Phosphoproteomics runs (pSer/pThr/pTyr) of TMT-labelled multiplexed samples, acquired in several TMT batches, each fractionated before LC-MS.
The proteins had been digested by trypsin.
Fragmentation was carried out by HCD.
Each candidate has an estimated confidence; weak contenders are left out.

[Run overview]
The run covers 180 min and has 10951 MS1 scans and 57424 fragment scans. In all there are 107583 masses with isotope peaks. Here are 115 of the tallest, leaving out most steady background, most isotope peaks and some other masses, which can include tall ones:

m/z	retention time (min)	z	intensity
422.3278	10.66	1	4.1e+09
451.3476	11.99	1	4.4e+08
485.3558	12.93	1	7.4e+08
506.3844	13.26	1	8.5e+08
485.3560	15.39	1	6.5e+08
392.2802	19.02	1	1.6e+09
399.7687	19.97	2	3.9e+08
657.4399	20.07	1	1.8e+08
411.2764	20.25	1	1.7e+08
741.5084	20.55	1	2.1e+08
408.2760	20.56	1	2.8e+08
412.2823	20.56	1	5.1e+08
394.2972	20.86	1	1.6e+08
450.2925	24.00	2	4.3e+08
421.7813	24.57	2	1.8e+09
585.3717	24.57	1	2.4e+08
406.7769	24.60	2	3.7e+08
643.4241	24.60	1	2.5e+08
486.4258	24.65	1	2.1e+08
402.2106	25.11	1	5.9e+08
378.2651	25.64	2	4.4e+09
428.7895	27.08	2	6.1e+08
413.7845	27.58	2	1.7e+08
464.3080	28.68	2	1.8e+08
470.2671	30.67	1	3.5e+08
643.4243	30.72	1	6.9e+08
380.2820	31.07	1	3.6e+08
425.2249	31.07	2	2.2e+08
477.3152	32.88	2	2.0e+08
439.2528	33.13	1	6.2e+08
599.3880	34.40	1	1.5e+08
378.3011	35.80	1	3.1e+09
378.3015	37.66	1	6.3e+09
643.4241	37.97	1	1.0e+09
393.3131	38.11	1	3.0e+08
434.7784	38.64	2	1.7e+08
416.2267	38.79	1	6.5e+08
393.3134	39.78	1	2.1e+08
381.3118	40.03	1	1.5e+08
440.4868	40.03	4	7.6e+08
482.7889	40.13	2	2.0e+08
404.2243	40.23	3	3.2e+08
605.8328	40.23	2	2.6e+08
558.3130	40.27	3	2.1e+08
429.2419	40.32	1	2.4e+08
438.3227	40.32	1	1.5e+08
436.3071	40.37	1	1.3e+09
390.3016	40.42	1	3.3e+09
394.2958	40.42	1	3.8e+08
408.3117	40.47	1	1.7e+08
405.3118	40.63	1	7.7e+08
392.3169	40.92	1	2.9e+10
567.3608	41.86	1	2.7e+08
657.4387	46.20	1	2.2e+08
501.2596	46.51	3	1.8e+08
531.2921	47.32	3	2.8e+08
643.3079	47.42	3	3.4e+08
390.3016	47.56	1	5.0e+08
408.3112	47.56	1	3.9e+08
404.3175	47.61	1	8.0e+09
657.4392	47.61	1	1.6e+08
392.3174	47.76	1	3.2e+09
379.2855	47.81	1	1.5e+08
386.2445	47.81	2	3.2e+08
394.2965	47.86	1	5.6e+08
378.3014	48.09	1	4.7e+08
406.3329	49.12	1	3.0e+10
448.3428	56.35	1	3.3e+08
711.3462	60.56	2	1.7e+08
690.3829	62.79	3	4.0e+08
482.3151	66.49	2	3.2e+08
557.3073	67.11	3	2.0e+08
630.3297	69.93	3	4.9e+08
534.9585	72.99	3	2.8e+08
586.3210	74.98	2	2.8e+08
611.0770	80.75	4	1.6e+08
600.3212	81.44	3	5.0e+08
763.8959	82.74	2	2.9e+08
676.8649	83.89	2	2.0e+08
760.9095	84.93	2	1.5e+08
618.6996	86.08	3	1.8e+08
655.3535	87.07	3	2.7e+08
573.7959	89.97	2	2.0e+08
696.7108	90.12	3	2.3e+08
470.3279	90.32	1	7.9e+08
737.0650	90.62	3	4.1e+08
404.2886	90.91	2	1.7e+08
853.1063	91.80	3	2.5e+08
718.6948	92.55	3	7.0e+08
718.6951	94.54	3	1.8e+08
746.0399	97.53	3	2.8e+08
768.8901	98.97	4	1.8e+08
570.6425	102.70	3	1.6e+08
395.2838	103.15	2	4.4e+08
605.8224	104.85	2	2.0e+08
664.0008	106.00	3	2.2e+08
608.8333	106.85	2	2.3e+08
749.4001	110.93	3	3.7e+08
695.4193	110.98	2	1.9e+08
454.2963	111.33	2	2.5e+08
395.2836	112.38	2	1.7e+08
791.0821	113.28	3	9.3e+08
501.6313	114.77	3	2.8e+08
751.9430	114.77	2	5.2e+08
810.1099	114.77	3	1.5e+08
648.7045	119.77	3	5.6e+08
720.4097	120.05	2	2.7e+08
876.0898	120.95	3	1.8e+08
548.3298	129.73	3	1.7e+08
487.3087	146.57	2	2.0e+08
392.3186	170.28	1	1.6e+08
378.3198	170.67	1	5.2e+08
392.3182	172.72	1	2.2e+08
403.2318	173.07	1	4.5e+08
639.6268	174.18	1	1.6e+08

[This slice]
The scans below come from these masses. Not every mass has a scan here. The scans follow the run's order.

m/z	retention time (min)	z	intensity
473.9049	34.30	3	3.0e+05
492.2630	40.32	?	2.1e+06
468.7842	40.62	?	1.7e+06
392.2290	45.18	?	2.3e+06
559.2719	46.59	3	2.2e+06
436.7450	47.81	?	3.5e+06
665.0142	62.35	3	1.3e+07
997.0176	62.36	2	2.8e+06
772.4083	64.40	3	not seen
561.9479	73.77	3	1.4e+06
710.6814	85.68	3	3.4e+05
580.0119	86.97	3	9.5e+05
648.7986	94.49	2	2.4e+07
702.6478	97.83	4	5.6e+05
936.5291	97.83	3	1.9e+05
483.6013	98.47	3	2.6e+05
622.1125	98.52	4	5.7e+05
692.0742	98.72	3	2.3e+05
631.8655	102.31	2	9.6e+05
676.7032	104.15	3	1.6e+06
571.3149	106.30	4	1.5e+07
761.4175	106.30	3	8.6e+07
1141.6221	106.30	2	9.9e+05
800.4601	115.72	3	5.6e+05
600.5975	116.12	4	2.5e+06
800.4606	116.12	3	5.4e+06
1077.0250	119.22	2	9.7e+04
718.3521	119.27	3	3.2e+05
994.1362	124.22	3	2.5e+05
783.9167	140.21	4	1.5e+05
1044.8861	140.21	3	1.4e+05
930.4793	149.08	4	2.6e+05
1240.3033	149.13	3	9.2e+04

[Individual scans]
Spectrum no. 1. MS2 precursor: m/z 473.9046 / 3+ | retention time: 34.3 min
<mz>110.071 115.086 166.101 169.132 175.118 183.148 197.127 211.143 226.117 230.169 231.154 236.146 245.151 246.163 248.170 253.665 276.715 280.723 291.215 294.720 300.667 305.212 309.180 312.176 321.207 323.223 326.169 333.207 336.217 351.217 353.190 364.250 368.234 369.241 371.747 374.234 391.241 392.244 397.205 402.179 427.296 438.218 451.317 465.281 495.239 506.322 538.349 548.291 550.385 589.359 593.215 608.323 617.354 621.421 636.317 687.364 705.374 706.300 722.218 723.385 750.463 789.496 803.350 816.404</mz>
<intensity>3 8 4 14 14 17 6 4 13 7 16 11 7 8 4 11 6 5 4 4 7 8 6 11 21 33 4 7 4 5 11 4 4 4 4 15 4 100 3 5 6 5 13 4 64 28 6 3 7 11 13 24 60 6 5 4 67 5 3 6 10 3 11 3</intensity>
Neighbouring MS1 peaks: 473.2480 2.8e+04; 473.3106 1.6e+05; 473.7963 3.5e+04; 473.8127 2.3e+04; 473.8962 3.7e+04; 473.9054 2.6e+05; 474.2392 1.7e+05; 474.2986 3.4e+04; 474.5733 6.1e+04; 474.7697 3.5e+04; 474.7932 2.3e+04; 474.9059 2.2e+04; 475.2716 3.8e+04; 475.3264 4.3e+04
Top candidate: [TMTpro]-SPQPLGGS[Phospho]HR
Probability: 98%
Annotated peaks: 392.244 b1, 705.374 y7-98, 495.239 y5-98, 617.354 b3, 608.323 y6-98, 183.148 internal PL-28, 175.118 y1, 593.215 y5, 226.117 internal PQ, 312.176 y2, 803.350 y7, 353.190 y7-98^2, 589.359 a3, 305.212 cleaved tag, 438.218 y4-98, 402.179 y7^2, 706.300 y6, 211.143 internal PL, 364.250 a1, 110.071 imm H

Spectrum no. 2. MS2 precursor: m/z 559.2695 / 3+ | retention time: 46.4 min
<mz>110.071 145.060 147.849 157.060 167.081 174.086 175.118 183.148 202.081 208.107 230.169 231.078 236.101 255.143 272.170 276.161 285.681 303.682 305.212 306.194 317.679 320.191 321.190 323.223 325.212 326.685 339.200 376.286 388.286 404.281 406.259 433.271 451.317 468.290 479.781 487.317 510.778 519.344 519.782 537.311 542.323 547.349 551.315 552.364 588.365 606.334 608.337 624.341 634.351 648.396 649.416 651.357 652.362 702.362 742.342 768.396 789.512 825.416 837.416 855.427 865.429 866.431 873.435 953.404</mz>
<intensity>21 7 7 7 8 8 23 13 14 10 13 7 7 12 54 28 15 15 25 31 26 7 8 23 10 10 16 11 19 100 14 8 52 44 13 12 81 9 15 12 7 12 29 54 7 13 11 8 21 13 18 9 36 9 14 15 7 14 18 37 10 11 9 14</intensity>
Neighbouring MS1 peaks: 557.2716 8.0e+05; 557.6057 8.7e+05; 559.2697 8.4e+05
Top candidate: [TMTpro]-VM[Oxidation]TASGSSS[Phospho]PVPR
Probability: 90%
Runners-up: [TMTpro]-VM[Oxidation]TASGSS[Phospho]SPVPR (confidence 5%)
Annotated peaks (best match): 404.281 b1, 272.170 y2, 468.290 y4, 855.427 y9-98, 652.362 b3, 551.315 b2, 305.212 cleaved tag, 175.118 y1, 634.351 b3-18, 768.396 y8-98, 953.404 y9, 255.143 y2-17, 487.317 b2-64, 537.311 y5-98, 376.286 a1, 624.341 y6-98, 588.365 b3-64

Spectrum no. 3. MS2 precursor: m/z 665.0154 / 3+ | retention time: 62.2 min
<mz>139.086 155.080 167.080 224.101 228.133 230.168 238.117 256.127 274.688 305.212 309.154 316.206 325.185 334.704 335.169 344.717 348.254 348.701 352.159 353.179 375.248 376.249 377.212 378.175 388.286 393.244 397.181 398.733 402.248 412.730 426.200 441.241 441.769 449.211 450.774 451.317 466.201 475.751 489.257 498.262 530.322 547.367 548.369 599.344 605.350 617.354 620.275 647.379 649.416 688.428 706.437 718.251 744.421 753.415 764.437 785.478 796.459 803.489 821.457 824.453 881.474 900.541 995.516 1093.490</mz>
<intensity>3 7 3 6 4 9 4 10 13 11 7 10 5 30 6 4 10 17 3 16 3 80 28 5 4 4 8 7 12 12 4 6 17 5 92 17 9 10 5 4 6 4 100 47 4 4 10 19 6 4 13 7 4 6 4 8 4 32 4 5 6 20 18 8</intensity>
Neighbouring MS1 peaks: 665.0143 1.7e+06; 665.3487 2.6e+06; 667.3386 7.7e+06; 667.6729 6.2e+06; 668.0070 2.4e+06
Top candidate: [TMTpro]-APGS[Phospho]PGAGNPPGTPK[TMTpro]
Probability: 90%
Annotated peaks: 548.369 y2, 450.774 y6^2, 376.249 b1, 599.344 b4-98, 803.489 y5, 900.541 y6, 995.516 b9-98, 441.769 y6-18^2, 451.317 y1, 353.179 internal PPGT, 274.688 y2^2, 706.437 y4, 402.248 y5^2, 305.212 cleaved tag, 256.127 internal PGT, 348.254 a1, 316.206 y3-18^2, 1093.490 b9, 785.478 y5-18, 397.181 internal PGAGN, 155.080 internal PG, 309.154 internal NPP, 649.416 y3, 530.322 b3, 881.474 b8-98, 753.415 b6-98, 824.453 b7-98, 393.244 y5-18^2, 238.117 internal PGT-18, 344.717 y4-18^2, 688.428 y4-18

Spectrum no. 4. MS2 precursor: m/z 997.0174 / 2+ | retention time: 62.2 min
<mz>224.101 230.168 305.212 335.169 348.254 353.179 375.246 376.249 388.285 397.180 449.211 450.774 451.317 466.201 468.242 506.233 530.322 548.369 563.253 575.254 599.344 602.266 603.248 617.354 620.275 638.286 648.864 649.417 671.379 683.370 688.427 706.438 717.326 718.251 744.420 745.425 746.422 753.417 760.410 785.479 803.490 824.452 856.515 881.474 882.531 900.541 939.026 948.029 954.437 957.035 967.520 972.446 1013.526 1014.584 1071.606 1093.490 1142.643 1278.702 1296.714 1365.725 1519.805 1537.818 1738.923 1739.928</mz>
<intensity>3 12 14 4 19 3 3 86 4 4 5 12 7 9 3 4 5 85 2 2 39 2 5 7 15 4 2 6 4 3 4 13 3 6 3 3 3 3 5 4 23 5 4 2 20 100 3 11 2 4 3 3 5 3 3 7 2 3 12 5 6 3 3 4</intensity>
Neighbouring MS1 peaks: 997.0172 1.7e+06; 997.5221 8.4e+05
Same neutral mass as scan 3, in a different charge state and at about the same time. The peaks in common include that scan's b3, b9, y1, y2, y3, y4, y5 and y6.
Top candidate: [TMTpro]-APGS[Phospho]PGAGNPPGTPK[TMTpro]
Probability: 99%
Annotated peaks: 900.541 y6, 376.249 b1, 548.369 y2, 599.344 b4-98, 803.490 y5, 882.531 y6-18, 348.254 a1, 305.212 cleaved tag, 706.438 y4, 1296.714 y11, 948.029 precursor-98^2, 451.317 y1, 1093.490 b9, 649.417 y3, 1519.805 y14-98, 530.322 b3, 824.452 b7-98, 760.410 y14-98^2, 1365.725 y12-98, 785.479 y5-18, 397.180 internal PGAGN, 688.427 y4-18, 353.179 internal PPGT, 753.417 b6-98, 1278.702 y11-18, 1014.584 y7, 683.370 y12-98^2, 1071.606 y8, 1142.643 y9, 648.864 y11^2, 881.474 b8-98

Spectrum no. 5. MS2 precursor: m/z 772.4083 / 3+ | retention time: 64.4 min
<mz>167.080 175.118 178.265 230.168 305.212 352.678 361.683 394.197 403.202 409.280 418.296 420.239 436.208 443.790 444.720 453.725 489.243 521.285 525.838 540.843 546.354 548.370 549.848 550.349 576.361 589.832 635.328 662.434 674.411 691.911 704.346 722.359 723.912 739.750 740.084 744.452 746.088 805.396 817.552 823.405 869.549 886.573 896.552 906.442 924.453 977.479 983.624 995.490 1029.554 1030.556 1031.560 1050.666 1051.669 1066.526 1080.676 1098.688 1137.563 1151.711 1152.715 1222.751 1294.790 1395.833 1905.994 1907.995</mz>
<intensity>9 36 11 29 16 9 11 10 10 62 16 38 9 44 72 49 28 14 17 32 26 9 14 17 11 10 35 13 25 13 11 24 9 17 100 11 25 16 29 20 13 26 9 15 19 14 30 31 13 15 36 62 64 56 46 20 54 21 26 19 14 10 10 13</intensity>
Top candidate: [TMTpro]-DTNSTTAAAPPS[Phospho]PLK[TMTpro]R
Probability: 99%
Annotated peaks: 409.280 y4^2, 1066.526 b8, 1137.563 b9, 1080.676 y7-98, 443.790 y5-98^2, 420.239 b1, 175.118 y1, 635.328 b3, 540.843 y7-98^2, 995.490 b7, 983.624 y6-98, 817.552 y4, 886.573 y5-98, 1152.715 y8-98 iso1, 722.359 b4, 1151.711 y8-98, 823.405 b5, 924.453 b6, 1222.751 y9-98, 739.750 precursor-98^3, 805.396 b5-18, 305.212 cleaved tag, 906.442 b6-18, 521.285 b2, 977.479 b7-18, 576.361 y8-98^2, 704.346 b4-18, 589.832 y7^2

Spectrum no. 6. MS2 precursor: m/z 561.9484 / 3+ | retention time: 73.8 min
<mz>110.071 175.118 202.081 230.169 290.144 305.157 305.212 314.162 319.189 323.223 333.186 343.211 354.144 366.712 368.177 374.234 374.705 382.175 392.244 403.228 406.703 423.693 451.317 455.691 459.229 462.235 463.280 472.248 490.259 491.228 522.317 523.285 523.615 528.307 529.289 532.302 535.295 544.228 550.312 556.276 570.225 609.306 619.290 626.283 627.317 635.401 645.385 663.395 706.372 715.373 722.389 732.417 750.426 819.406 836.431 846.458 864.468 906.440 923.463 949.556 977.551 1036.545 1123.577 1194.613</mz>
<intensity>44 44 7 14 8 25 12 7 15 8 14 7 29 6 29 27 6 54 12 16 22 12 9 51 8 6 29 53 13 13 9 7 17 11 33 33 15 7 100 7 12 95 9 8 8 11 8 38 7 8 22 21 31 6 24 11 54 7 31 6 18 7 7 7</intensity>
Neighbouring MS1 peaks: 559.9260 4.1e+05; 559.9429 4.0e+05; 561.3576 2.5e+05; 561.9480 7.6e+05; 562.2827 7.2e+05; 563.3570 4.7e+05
Top candidate: [TMTpro]-SASLSNLHS[Phospho]LDR
Probability: 99%
Annotated peaks: 550.312 b3, 609.306 y5-98, 864.468 b6, 472.248 y4-98, 110.071 imm H, 175.118 y1, 663.395 b4, 529.289 precursor-98^3, 532.302 b3-18, 750.426 b5, 923.463 y8-98, 354.144 y5^2, 463.280 b2, 305.157 y5-98^2, 836.431 y7-98, 722.389 y6-98, 732.417 b5-18, 977.551 b7, 403.228 y3, 392.244 b1, 305.212 cleaved tag, 570.225 y4, 635.401 a4, 846.458 b6-18, 522.317 a3, 645.385 b4-18, 290.144 y2, 556.276 precursor-17^3, 1123.577 y10-98, 1194.613 y11-98, 706.372 b11-98^2, 1036.545 y9-98, 202.081 internal SN, 462.235 y8-98^2, 949.556 a7

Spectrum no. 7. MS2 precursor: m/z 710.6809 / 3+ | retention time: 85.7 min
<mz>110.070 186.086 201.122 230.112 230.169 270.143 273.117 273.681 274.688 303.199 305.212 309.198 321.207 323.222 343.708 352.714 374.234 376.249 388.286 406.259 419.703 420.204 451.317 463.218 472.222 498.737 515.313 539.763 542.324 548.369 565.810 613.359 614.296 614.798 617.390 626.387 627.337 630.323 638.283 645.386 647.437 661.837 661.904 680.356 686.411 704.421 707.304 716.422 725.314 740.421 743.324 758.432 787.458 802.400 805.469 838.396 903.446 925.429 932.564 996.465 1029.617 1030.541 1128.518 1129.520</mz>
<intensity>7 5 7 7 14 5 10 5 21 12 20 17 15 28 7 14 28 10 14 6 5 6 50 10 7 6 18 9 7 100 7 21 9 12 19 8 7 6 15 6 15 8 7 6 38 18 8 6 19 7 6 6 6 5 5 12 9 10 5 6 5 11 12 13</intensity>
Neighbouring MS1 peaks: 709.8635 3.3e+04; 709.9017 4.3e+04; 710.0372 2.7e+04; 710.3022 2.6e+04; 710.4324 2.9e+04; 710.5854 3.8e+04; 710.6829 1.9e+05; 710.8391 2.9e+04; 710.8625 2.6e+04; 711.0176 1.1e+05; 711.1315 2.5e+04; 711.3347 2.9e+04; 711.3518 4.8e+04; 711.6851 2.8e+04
Top candidate: [TMTpro]-S[Phospho]PSSLSANVTSS[Phospho]PK[TMTpro]
Probability: 98%
Annotated peaks: 548.369 y2, 451.317 y1, 274.688 y2^2, 305.212 cleaved tag, 725.314 b4-18, 617.390 y3-98, 704.421 y4-98, 309.198 y3-98^2, 638.283 b3-18, 352.714 y4-98^2, 1129.520 b8 iso1, 838.396 b5-18, 1128.518 b8, 1030.541 b8-98, 273.117 internal SAN, 925.429 b6-18, 903.446 y5, 201.122 internal SL, 758.432 b5-98, 996.465 b7-18, 743.324 b4, 802.400 y4, 186.086 internal AN, 805.469 y5-98

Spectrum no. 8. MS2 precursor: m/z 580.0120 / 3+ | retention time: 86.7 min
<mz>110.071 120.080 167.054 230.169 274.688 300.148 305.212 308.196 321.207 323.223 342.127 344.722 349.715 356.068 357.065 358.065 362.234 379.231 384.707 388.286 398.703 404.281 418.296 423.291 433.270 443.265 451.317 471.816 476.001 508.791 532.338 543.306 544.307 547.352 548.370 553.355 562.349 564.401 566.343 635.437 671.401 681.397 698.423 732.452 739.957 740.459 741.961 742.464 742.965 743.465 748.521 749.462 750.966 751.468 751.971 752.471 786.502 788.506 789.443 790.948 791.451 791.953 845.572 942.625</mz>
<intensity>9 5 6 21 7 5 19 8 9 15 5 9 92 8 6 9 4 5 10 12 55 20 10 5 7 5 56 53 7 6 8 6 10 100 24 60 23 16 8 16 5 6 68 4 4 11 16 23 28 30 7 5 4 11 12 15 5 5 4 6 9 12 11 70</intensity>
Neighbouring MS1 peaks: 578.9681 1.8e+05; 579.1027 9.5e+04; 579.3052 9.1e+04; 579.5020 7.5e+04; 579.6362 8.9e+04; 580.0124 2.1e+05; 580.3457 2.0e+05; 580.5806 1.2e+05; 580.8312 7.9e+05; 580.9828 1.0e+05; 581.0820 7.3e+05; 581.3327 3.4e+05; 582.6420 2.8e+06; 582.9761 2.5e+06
Top candidate: [TMTpro]-GPRT[Phospho]PPLAIK[TMTpro]
Probability: 99%
Annotated peaks: 547.352 precursor-98^3, 349.715 b4-98^2, 942.625 y6, 698.423 b4-98, 451.317 y1, 398.703 b4^2, 471.816 y6^2, 305.212 cleaved tag, 564.401 y2, 635.437 y3, 845.572 y5, 308.196 b3^2, 748.521 y4, 423.291 y5^2, 379.231 internal PPLA, 362.234 b1

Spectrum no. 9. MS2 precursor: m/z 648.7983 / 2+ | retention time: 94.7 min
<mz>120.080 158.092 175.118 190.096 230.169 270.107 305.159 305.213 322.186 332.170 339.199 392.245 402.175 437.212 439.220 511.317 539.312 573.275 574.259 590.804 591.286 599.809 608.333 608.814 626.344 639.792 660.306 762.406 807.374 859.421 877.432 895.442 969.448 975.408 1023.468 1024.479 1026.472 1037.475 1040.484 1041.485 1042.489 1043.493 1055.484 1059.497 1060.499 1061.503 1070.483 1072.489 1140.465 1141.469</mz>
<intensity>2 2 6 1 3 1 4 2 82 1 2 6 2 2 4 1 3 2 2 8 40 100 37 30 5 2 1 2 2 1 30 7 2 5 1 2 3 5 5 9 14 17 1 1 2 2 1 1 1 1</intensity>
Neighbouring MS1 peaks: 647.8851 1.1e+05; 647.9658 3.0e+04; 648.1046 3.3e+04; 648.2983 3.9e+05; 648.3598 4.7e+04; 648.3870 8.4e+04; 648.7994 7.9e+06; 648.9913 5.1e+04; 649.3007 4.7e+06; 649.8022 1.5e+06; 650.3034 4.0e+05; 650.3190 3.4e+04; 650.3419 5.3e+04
Top candidate: [TMTpro]-SFS[Phospho]PGDFR
Probability: 99%
Annotated peaks: 599.809 precursor-98^2, 322.186 y2, 591.286 y5, 608.333 b3-98, 877.432 b6-98, 392.245 b1, 175.118 y1, 975.408 b6, 305.159 y2-17, 539.312 b2, 120.080 imm F, 305.213 cleaved tag, 574.259 y5-17, 639.792 precursor-18^2, 573.275 y5-18, 437.212 y3, 158.092 y1-17, 762.406 b5-98, 807.374 y7-98, 511.317 a2, 660.306 y6-98, 270.107 internal PGD

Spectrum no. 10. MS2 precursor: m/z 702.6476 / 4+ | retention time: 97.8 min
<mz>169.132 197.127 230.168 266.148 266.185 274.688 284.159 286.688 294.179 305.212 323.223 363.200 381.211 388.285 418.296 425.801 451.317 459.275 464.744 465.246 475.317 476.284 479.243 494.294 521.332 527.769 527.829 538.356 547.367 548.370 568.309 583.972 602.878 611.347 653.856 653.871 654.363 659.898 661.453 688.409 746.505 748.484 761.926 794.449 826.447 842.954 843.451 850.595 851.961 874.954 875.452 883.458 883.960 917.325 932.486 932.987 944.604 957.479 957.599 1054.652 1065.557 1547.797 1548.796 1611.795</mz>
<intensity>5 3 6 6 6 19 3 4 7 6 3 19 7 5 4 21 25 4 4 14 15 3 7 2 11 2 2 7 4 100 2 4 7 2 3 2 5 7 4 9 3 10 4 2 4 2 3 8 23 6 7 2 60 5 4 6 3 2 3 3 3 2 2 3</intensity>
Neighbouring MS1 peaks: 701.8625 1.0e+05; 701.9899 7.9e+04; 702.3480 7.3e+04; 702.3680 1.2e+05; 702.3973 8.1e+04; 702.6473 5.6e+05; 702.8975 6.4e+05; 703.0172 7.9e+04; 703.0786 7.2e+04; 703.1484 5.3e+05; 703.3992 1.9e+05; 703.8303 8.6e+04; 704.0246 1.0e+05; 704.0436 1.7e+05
Top candidate: [TMTpro]-LK[TMTpro]PQENGM[Oxidation]EDPPVSLPK[TMTpro]
Probability: 99%
Annotated peaks: 548.370 y2, 883.960 b10^2, 451.317 y1, 425.801 b2^2, 274.688 y2^2, 521.332 y7^2, 748.484 y4, 688.409 b7^2, 850.595 b2, 381.211 internal PPVS, 875.452 b10-17^2, 659.898 b6^2, 602.878 b5^2, 538.356 b4^2, 294.179 internal PPV, 266.148 internal PVS-18, 874.954 b10-18^2, 932.987 b11^2 iso1, 305.212 cleaved tag, 169.132 internal PV-28, 418.296 b1, 761.926 b8^2, 826.447 b9^2, 661.453 y3, 932.486 b11^2, 1065.557 b14-17^2, 944.604 y6, 284.159 internal PVS, 197.127 internal PV, 494.294 internal PPVSL

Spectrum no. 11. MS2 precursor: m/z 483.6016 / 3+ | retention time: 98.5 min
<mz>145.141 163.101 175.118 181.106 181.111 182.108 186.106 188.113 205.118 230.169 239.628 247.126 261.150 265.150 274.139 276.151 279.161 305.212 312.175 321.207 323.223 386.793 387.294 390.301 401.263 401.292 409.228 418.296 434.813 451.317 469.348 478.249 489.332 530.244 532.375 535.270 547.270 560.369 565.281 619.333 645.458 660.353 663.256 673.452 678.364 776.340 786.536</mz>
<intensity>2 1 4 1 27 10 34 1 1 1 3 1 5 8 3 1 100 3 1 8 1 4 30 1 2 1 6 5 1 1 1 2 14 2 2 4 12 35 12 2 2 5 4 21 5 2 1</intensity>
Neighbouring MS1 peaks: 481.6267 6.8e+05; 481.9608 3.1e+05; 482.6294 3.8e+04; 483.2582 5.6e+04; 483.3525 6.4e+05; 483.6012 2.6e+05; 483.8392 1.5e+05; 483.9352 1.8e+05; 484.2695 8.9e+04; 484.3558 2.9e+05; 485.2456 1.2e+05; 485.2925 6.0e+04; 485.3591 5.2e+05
Top candidate: [TMTpro]-LAALISS[Phospho]PHR
Probability: 98%
Annotated peaks: 560.369 b3, 673.452 b4, 489.332 b2, 565.281 y5-98, 409.228 y3, 678.364 y6-98, 418.296 b1, 175.118 y1, 663.256 y5, 305.212 cleaved tag, 239.628 y4-98^2, 478.249 y4-98, 532.375 a3, 645.458 a4, 776.340 y6, 205.118 y3^2, 312.175 y2, 786.536 b5, 390.301 a1

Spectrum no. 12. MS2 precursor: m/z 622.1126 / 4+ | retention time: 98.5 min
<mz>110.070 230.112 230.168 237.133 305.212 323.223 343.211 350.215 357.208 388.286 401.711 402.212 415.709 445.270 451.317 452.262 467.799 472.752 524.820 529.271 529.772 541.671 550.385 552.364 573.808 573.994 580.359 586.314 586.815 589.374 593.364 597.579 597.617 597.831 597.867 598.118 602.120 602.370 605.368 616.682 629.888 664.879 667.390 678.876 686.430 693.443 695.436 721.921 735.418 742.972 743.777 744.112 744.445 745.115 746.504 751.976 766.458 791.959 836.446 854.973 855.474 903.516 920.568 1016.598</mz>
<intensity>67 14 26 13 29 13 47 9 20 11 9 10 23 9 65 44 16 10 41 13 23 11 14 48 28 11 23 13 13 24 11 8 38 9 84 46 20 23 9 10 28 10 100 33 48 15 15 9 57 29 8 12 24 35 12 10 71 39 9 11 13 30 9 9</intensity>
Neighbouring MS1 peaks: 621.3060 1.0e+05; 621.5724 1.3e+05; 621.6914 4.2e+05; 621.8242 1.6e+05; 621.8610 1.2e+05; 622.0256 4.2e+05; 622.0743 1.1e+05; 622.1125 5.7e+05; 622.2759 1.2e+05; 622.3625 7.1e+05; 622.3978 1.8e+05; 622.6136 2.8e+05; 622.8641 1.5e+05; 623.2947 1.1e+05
Top candidate: [TMTpro]-K[TMTpro]QS[Phospho]NPLLIHVDTK[TMTpro]
Probability: 98%
Annotated peaks: 667.390 y3, 597.867 precursor-98^4 iso1, 766.458 y4, 110.070 imm H, 451.317 y1, 735.418 b7^2, 686.430 b7-98^2, 552.364 y2, 598.118 precursor-98^4 iso2, 452.262 y5^2, 524.820 b4-98^2, 791.959 b8^2, 597.617 precursor-98^4, 678.876 b6^2, 903.516 y5, 742.972 b8-98^2, 305.212 cleaved tag, 629.888 b6-98^2, 573.808 b4^2, 467.799 b3-98^2, 237.133 internal HV, 573.994 b9^3, 350.215 internal IHV, 1016.598 y6

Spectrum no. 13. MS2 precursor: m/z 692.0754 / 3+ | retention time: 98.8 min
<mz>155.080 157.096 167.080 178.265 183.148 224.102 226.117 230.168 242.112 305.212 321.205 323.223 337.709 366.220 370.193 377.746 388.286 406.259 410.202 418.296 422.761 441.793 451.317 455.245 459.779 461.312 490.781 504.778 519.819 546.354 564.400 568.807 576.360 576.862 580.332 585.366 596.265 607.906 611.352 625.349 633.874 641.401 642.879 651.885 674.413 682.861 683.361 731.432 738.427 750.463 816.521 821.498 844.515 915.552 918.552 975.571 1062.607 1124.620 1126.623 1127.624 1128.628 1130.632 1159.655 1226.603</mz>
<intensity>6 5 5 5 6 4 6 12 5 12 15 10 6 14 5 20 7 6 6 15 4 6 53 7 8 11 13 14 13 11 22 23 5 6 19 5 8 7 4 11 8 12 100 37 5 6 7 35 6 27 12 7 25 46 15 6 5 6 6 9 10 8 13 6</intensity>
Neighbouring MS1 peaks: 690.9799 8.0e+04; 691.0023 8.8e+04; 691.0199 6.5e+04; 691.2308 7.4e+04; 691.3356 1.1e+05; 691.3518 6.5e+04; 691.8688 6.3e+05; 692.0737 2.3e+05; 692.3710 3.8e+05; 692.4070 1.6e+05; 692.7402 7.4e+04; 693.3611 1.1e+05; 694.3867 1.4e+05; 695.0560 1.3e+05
Top candidate: [TMTpro]-LQQGIAPSGPAGELK[TMTpro]
Probability: 99%
Annotated peaks: 451.317 y1, 915.552 b6, 731.432 b4, 750.463 y4, 844.515 b5, 564.400 y2, 580.332 y9^2, 418.296 b1, 918.552 y6, 1159.655 y9, 816.521 a5, 305.212 cleaved tag, 546.354 b2, 459.779 y6^2, 821.498 y5, 226.117 internal GPA, 975.571 y7, 410.202 internal PSGPA, 1062.607 y8, 674.413 b3, 242.112 internal PSG, 224.102 internal PSG-18

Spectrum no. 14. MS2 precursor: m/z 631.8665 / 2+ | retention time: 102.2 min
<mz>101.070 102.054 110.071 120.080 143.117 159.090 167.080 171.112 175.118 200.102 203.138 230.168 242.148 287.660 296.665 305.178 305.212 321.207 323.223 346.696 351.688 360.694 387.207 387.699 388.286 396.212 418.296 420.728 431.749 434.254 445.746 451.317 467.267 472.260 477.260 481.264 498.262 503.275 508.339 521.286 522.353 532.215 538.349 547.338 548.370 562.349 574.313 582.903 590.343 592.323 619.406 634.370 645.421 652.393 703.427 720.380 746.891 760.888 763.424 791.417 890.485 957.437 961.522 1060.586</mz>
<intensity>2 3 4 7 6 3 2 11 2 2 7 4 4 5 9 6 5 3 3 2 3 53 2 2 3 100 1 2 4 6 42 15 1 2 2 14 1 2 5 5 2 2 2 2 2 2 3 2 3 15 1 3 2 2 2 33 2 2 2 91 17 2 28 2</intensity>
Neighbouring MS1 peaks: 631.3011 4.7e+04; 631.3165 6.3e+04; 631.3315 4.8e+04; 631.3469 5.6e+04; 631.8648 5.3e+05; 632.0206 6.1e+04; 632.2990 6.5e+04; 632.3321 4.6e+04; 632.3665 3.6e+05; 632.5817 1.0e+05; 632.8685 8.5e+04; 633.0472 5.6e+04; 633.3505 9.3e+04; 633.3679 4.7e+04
Top candidate: [TMTpro]-ESAQAVAVAL
Probability: 99%
Annotated peaks: 791.417 b5, 720.380 b4, 961.522 b7, 890.485 b6, 592.323 b3, 203.138 y2, 434.254 b1, 521.286 b2, 305.212 cleaved tag, 242.148 internal AVA, 574.313 b3-18, 102.054 imm E, 101.070 imm Q, 1060.586 b8, 503.275 b2-18, 763.424 a5

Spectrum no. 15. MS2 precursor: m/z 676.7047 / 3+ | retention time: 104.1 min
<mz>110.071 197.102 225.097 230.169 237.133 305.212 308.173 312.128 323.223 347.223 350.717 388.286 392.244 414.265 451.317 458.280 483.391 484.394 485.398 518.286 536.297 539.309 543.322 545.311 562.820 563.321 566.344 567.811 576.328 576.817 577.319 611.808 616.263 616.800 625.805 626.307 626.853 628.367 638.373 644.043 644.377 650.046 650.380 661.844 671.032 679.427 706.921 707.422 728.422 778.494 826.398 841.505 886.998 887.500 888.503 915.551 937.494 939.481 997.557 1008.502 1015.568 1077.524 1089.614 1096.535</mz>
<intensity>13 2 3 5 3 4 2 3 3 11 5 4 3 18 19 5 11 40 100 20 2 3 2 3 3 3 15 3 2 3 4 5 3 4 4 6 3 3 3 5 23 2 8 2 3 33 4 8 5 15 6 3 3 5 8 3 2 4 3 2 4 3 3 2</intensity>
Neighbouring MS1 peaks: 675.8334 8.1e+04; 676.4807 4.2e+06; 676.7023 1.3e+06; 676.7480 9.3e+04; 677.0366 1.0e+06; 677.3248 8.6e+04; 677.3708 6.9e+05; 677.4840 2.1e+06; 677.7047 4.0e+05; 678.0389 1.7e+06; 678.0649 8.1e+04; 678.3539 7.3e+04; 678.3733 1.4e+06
Top candidate: [TMTpro]-SGS[Phospho]PLLSSHVLDK[TMTpro]
Probability: 98%
Annotated peaks: 679.427 y3, 518.286 b3-98, 451.317 y1, 566.344 y2, 778.494 y4, 110.071 imm H, 626.307 b9^2 iso1, 826.398 b5, 458.280 y5^2, 644.043 precursor-98^3, 728.422 b5-98, 939.481 b6, 616.800 b9-18^2, 625.805 b9^2, 305.212 cleaved tag, 706.921 y10^2, 577.319 b9-98^2 iso1, 1015.568 b8-98, 841.505 b6-98, 576.817 b9-98^2, 312.128 internal SSH, 671.032 precursor-17^3, 392.244 b1, 616.263 b3, 545.311 y7^2, 1089.614 y7, 915.551 y5, 1008.502 b7-18

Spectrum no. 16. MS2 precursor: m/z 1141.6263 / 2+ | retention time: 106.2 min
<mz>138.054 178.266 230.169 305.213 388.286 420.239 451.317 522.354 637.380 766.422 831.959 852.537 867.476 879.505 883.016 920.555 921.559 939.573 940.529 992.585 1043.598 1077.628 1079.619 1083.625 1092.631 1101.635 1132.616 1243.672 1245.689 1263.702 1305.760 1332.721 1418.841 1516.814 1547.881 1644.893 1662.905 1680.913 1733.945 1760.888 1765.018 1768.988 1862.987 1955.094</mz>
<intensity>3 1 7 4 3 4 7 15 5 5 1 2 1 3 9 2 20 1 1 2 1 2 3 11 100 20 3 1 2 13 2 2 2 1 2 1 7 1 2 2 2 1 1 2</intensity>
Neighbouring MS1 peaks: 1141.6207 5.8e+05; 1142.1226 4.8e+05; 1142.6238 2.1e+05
Top candidate: [TMTpro]-DK[TMTpro]S[Phospho]PSSLLEDAK[TMTpro]
Probability: 90%
Runners-up: [TMTpro]-DK[TMTpro]SPS[Phospho]SLLEDAK[TMTpro] (confidence 10%)
Annotated peaks (best match): 1092.631 precursor-98^2, 921.559 b3-98, 522.354 y2, 1263.702 y9, 883.016 y11-98^2, 1662.905 b10-98, 451.317 y1, 637.380 y3, 766.422 y4, 305.213 cleaved tag, 420.239 b1, 879.505 y5, 1132.616 precursor-18^2, 1079.619 y7, 852.537 b2, 1418.841 b8-98, 1332.721 y10-98, 992.585 y6, 1733.945 b11-98, 1305.760 b7-98, 1547.881 b9-98, 1245.689 y9-18, 1765.018 y11-98, 1760.888 b10, 831.959 b10-98^2, 867.476 b11-98^2, 1862.987 y11, 1516.814 b8

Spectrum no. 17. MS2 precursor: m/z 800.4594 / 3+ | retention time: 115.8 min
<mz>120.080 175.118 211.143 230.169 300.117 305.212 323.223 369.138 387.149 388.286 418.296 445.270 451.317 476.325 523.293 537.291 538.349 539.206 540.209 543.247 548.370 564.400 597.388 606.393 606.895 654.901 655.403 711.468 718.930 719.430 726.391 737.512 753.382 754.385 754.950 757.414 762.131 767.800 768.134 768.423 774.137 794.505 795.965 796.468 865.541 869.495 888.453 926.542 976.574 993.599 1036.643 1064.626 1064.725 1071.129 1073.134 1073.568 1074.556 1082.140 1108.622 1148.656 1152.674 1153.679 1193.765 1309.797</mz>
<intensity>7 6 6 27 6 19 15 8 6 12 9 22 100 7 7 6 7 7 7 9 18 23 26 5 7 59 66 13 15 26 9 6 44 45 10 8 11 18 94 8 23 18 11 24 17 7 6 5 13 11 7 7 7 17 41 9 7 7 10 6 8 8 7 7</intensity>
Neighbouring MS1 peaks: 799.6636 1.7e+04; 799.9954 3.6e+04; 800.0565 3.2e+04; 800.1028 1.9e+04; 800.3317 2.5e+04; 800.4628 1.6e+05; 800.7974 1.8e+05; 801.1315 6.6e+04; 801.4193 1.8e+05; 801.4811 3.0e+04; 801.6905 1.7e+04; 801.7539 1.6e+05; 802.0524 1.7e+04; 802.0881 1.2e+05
Top candidate: [TMTpro]-K[TMTpro]LTLEDQAT[Phospho]FIK[TMTpro]
Probability: 99%
Annotated peaks: 451.317 y1, 655.403 b6^2 iso1, 654.901 b6^2, 597.388 b5^2, 564.400 y2, 305.212 cleaved tag, 767.800 precursor-98^3, 794.505 y4-98, 865.541 y5-98, 718.930 b7^2, 711.468 y3, 795.965 b9-98^2, 993.599 y6-98, 1108.622 y7-98, 1073.568 y6-18, 1074.556 y6-17, 120.080 imm F, 1193.765 b5, 869.495 b10-98^2, 1064.725 b4, 476.325 b3^2, 537.291 y6-18^2, 737.512 b1

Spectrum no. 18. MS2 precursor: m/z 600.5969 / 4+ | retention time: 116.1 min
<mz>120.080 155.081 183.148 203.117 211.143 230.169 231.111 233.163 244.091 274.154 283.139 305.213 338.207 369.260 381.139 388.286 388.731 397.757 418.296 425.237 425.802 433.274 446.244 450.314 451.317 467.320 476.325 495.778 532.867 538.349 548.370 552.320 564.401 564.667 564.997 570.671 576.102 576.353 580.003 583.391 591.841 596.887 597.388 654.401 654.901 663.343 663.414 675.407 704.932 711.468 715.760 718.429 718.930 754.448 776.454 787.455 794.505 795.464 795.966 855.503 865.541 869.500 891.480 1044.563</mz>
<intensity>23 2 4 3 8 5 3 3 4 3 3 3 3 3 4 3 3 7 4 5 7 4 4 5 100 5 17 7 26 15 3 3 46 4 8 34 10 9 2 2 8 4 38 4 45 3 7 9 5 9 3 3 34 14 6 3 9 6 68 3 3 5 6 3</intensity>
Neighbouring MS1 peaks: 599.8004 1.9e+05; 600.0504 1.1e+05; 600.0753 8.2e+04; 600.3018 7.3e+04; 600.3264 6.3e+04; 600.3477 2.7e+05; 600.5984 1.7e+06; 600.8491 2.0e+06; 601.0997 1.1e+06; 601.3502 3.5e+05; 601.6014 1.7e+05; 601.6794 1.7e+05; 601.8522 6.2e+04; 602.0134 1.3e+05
Same neutral mass as scan 17, at another charge and at about the same time. The peaks in common include scan 17's b3^2, b5^2, b6^2, b7^2, y1, y2 and y3.
Top candidate: [TMTpro]-K[TMTpro]LTLEDQAT[Phospho]FIK[TMTpro]
Probability: 99%
Annotated peaks: 451.317 y1, 795.966 b9-98^2, 564.401 y2, 654.901 b6^2, 597.388 b5^2, 718.930 b7^2, 532.867 b4^2, 120.080 imm F, 476.325 b3^2, 754.448 b8^2, 576.102 precursor-98^4, 576.353 precursor-98^4 iso1, 794.505 y4-98, 711.468 y3, 397.757 y4-98^2, 425.802 b2^2, 869.500 b10-98^2, 467.320 b3-18^2, 433.274 y5-98^2, 244.091 internal DQ, 865.541 y5-98, 305.213 cleaved tag, 369.260 b1^2

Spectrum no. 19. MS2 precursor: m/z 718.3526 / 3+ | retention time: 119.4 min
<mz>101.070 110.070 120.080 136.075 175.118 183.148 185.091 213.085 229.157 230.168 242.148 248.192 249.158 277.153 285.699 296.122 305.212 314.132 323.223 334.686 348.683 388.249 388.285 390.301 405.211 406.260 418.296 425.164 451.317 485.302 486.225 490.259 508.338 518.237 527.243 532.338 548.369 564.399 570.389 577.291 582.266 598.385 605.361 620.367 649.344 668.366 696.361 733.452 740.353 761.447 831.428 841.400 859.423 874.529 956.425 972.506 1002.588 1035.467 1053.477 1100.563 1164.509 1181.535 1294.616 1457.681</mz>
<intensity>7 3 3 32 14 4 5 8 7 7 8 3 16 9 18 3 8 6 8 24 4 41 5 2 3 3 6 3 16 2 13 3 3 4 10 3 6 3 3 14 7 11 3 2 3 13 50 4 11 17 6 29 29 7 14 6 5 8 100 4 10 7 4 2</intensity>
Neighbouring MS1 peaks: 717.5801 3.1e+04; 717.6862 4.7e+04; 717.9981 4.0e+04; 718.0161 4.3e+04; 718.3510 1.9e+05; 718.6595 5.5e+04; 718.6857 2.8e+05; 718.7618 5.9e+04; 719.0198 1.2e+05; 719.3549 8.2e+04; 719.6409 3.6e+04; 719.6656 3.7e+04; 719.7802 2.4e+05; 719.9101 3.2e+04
Top candidate: [TMTpro]-T[Phospho]PIYLQPDTYSSLDR
Probability: 99%
Annotated peaks: 1053.477 y9, 696.361 b3, 136.075 imm Y, 841.400 y7, 859.423 b4, 761.447 b4-98, 249.158 internal IY-28, 956.425 y8, 577.291 y5, 175.118 y1, 668.366 a3, 486.225 b1, 598.385 b3-98, 740.353 y6, 1164.509 y10-17, 527.243 y9^2, 277.153 internal IY, 213.085 internal PD, 242.148 internal LQ, 1035.467 y9-18, 305.212 cleaved tag, 582.266 y10-18^2, 1181.535 y10, 874.529 b5-98, 101.070 imm Q, 831.428 a4, 972.506 b5, 314.132 internal PDT, 1002.588 b6-98, 185.091 internal PD-28, 1100.563 b6, 1294.616 y11, 518.237 y9-18^2, 490.259 y4, 405.211 internal YLQ, 296.122 internal PDT-18, 485.302 b2-98, 1457.681 y12

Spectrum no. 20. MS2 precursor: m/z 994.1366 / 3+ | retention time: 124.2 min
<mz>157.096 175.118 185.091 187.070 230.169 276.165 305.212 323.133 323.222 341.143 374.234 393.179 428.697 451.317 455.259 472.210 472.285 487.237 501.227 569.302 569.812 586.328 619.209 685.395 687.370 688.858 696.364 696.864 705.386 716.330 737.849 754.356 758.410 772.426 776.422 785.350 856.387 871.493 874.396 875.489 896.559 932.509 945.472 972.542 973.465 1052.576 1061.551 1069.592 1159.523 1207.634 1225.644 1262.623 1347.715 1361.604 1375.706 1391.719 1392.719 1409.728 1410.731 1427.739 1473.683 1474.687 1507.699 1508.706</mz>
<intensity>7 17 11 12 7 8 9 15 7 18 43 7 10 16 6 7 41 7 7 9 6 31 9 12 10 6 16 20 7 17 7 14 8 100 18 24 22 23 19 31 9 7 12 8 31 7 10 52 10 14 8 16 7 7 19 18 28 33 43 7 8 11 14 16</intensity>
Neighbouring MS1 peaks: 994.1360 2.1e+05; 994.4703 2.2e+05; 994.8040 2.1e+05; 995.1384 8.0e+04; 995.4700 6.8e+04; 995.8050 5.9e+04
Top candidate: [TMTpro]-S[Phospho]PFSAVGESNLPSSS[Phospho]PTVSVNPVTR
Probability: 90%
Runners-up: [TMTpro]-S[Phospho]PFSAVGESNLPSS[Phospho]SPTVSVNPVTR (confidence 5%)
Annotated peaks (best match): 772.426 y7, 1069.592 y10, 1410.731 y14-98 iso1, 472.285 y4, 1409.728 y14-98, 586.328 y5, 973.465 b6, 875.489 b6-98, 785.350 b4-18, 871.493 y8, 856.387 b5-18, 874.396 b5, 1375.706 b11-98, 776.422 b5-98, 716.330 b3, 175.118 y1, 1262.623 b10-98, 1508.706 y14 iso1, 1507.699 y14, 754.356 y14^2, 685.395 y6, 945.472 a6, 187.070 internal GE, 1474.687 b11 iso1, 185.091 internal PS, 1159.523 b8, 1061.551 b8-98, 569.302 y5-17, 305.212 cleaved tag, 276.165 y2, 1473.683 b11, 972.542 y9, 1225.644 y12-98, 1052.576 y10-17, 157.096 internal VG, 932.509 b7-98, 472.210 b1, 705.386 b4-98, 569.812 y11-98^2, 455.259 y4-17

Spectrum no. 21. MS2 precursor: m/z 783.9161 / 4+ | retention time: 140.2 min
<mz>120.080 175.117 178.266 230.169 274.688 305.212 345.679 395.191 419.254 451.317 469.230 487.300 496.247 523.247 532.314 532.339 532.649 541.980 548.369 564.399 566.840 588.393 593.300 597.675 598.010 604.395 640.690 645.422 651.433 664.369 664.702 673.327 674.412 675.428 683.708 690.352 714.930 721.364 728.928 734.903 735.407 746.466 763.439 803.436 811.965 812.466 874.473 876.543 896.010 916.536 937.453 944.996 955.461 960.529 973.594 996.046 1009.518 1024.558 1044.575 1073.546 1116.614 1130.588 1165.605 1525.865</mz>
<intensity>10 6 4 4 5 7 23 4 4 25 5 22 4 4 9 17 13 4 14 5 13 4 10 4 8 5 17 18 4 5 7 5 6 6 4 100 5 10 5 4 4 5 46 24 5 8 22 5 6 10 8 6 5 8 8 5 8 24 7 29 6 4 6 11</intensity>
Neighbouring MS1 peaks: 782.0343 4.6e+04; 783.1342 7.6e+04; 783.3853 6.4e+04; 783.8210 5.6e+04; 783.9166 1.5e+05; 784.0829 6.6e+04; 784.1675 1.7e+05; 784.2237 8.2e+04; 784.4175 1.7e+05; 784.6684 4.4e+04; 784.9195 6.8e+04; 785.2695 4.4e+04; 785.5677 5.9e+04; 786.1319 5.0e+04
Top candidate: [TMTpro]-NLLPAYRPNLS[Phospho]PPAEAGLALPPTGYR
Probability: 98%
Annotated peaks: 690.352 y6, 763.439 b11-98^2, 1073.546 b17^2, 1024.558 b17-98^2, 803.436 y7, 345.679 y6^2, 874.473 y8, 645.422 b3, 532.339 b2, 566.840 b7^2, 1525.865 b11-98, 593.300 y5, 812.466 b12-98^2 iso1, 960.529 b15-98^2, 1009.518 b15^2, 305.212 cleaved tag, 1044.575 y10, 896.010 b14-98^2, 1116.614 b19-98^2, 1165.605 b19^2, 944.996 b14^2, 175.117 y1, 673.327 y6-17, 811.965 b12-98^2, 728.928 b10^2, 996.046 b16-98^2, 523.247 internal PPAEAG, 395.191 internal PPAE, 419.254 b1, 496.247 y4

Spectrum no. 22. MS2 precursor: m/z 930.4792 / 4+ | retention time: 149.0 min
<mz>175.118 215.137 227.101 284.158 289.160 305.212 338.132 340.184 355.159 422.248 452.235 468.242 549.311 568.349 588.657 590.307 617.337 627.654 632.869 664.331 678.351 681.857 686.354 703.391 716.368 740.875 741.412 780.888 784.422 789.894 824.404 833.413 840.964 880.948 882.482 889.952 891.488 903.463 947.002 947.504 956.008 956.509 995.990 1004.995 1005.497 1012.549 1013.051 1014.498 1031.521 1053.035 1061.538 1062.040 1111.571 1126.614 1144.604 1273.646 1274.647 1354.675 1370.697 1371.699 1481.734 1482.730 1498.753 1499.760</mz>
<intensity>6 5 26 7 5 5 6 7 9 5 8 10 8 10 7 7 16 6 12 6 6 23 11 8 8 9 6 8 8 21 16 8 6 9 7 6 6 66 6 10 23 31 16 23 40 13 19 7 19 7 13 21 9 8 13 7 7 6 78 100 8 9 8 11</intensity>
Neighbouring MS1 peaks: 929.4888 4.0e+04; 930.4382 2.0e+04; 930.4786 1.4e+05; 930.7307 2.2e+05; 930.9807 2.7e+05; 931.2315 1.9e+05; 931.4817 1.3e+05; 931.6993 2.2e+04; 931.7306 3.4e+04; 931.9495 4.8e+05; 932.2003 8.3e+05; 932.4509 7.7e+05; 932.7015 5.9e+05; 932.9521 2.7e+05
Top candidate: [TMTpro]-S[Phospho]ESIK[TMTpro]ESESLTELVQPEIQPQEFLNR
Probability: 50%
Runners-up: [TMTpro]-SES[Phospho]IK[TMTpro]ESESLTELVQPEIQPQEFLNR (confidence 45%)
Annotated peaks (best match): 1371.699 y11 iso1, 1370.697 y11, 903.463 y7, 1005.497 b12^2 iso1, 956.509 b12-98^2 iso1, 227.101 internal PE, 1004.995 b12^2, 681.857 b6^2, 956.008 b12-98^2, 1062.040 b13^2 iso1, 789.894 b8^2, 1031.521 y8, 1013.051 b13-98^2 iso1, 824.404 b9-18^2, 617.337 b5^2, 995.990 b12-18^2, 1061.538 b13^2, 1012.549 b13-98^2, 1144.604 y9, 632.869 b6-98^2, 1499.760 y12 iso1, 468.242 internal QPEI, 568.349 b5-98^2, 880.948 b10-18^2, 740.875 y12-18^2, 1482.730 y12-17 iso1, 355.159 internal QPE, 716.368 b7-18^2, 1498.753 y12, 784.422 b9-98^2, 549.311 y4, 452.235 y7^2, 703.391 b4-98, 780.888 b8-18^2, 833.413 b9^2, 1481.734 y12-17, 1274.647 y10 iso1, 1014.498 y8-17, 590.307 b3-98, 1273.646 y10, 340.184 internal PEI, 889.952 b10^2, 175.118 y1, 840.964 b10-98^2, 678.351 y5, 891.488 b11-98^2, 289.160 y2, 215.137 internal LT, 305.212 cleaved tag

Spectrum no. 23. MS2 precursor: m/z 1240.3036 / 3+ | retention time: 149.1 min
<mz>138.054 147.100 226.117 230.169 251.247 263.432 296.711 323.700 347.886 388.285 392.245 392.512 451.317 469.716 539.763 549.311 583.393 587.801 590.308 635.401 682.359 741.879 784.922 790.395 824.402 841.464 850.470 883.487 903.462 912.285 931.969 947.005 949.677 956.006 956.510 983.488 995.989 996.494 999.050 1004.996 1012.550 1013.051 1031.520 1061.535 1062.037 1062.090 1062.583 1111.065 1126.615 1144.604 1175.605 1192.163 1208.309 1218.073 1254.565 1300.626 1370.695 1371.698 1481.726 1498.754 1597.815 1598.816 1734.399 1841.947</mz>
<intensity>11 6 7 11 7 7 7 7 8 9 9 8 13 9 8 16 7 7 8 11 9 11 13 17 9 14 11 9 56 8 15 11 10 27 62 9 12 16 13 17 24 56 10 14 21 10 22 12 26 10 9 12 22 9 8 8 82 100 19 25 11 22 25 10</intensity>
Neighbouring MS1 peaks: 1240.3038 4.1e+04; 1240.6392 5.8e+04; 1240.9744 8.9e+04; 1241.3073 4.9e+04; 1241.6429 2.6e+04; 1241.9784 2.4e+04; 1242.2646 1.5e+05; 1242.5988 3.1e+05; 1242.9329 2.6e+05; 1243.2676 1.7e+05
Top candidate: [TMTpro]-SES[Phospho]IK[TMTpro]ESESLTELVQPEIQPQEFLNR
Probability: 55%
Runners-up: [TMTpro]-SESIK[TMTpro]ES[Phospho]ESLTELVQPEIQPQEFLNR (confidence 10%); [TMTpro]-SESIK[TMTpro]ESES[Phospho]LTELVQPEIQPQEFLNR (confidence 10%)
Annotated peaks (best match): 1371.698 y11 iso1, 1370.695 y11, 1013.051 b13-98^2 iso1, 903.462 y7, 956.006 b12-98^2, 1498.754 y12, 1012.550 b13-98^2, 1062.583 b14-98^2 iso1, 1598.816 y13 iso1, 1062.037 b13^2 iso1, 1481.726 y12-17, 1004.996 b12^2, 549.311 y4, 996.494 b12-18^2 iso1, 931.969 b11-17^2, 1061.535 b13^2, 995.989 b12-18^2, 1111.065 b14^2, 1597.815 y13, 1144.604 y9, 1031.520 y8, 1062.090 b14-98^2, 392.245 b1, 824.402 b9-18^2, 590.308 b3-98

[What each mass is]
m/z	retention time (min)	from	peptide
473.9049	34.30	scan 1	[TMTpro]-SPQPLGGS[Phospho]HR
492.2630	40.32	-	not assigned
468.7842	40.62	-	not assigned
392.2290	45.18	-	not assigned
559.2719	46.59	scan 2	[TMTpro]-VM[Oxidation]TASGSSS[Phospho]PVPR (site uncertain)
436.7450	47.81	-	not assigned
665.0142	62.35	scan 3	[TMTpro]-APGS[Phospho]PGAGNPPGTPK[TMTpro]
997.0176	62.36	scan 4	[TMTpro]-APGS[Phospho]PGAGNPPGTPK[TMTpro]
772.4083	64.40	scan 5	[TMTpro]-DTNSTTAAAPPS[Phospho]PLK[TMTpro]R
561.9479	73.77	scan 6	[TMTpro]-SASLSNLHS[Phospho]LDR
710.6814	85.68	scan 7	[TMTpro]-S[Phospho]PSSLSANVTSS[Phospho]PK[TMTpro]
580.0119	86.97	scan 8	[TMTpro]-GPRT[Phospho]PPLAIK[TMTpro]
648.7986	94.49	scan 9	[TMTpro]-SFS[Phospho]PGDFR
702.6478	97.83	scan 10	[TMTpro]-LK[TMTpro]PQENGM[Oxidation]EDPPVSLPK[TMTpro]
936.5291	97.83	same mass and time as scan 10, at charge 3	[TMTpro]-LK[TMTpro]PQENGM[Oxidation]EDPPVSLPK[TMTpro]
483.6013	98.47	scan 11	[TMTpro]-LAALISS[Phospho]PHR
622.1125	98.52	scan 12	[TMTpro]-K[TMTpro]QS[Phospho]NPLLIHVDTK[TMTpro]
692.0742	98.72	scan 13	[TMTpro]-LQQGIAPSGPAGELK[TMTpro]
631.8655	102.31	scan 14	[TMTpro]-ESAQAVAVAL
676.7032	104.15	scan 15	[TMTpro]-SGS[Phospho]PLLSSHVLDK[TMTpro]
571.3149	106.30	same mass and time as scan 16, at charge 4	[TMTpro]-DK[TMTpro]S[Phospho]PSSLLEDAK[TMTpro] (site uncertain)
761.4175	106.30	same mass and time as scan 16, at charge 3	[TMTpro]-DK[TMTpro]S[Phospho]PSSLLEDAK[TMTpro] (site uncertain)
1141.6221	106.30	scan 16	[TMTpro]-DK[TMTpro]S[Phospho]PSSLLEDAK[TMTpro] (site uncertain)
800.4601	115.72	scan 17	[TMTpro]-K[TMTpro]LTLEDQAT[Phospho]FIK[TMTpro]
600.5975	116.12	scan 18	[TMTpro]-K[TMTpro]LTLEDQAT[Phospho]FIK[TMTpro]
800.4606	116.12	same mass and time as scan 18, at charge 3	[TMTpro]-K[TMTpro]LTLEDQAT[Phospho]FIK[TMTpro]
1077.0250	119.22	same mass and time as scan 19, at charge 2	[TMTpro]-T[Phospho]PIYLQPDTYSSLDR
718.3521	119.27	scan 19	[TMTpro]-T[Phospho]PIYLQPDTYSSLDR
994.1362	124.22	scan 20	[TMTpro]-S[Phospho]PFSAVGESNLPSSS[Phospho]PTVSVNPVTR (site uncertain)
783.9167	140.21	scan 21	[TMTpro]-NLLPAYRPNLS[Phospho]PPAEAGLALPPTGYR
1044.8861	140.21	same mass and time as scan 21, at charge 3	[TMTpro]-NLLPAYRPNLS[Phospho]PPAEAGLALPPTGYR
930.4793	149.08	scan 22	[TMTpro]-S[Phospho]ESIK[TMTpro]ESESLTELVQPEIQPQEFLNR (site uncertain)
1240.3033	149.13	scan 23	[TMTpro]-SES[Phospho]IK[TMTpro]ESESLTELVQPEIQPQEFLNR (uncertain)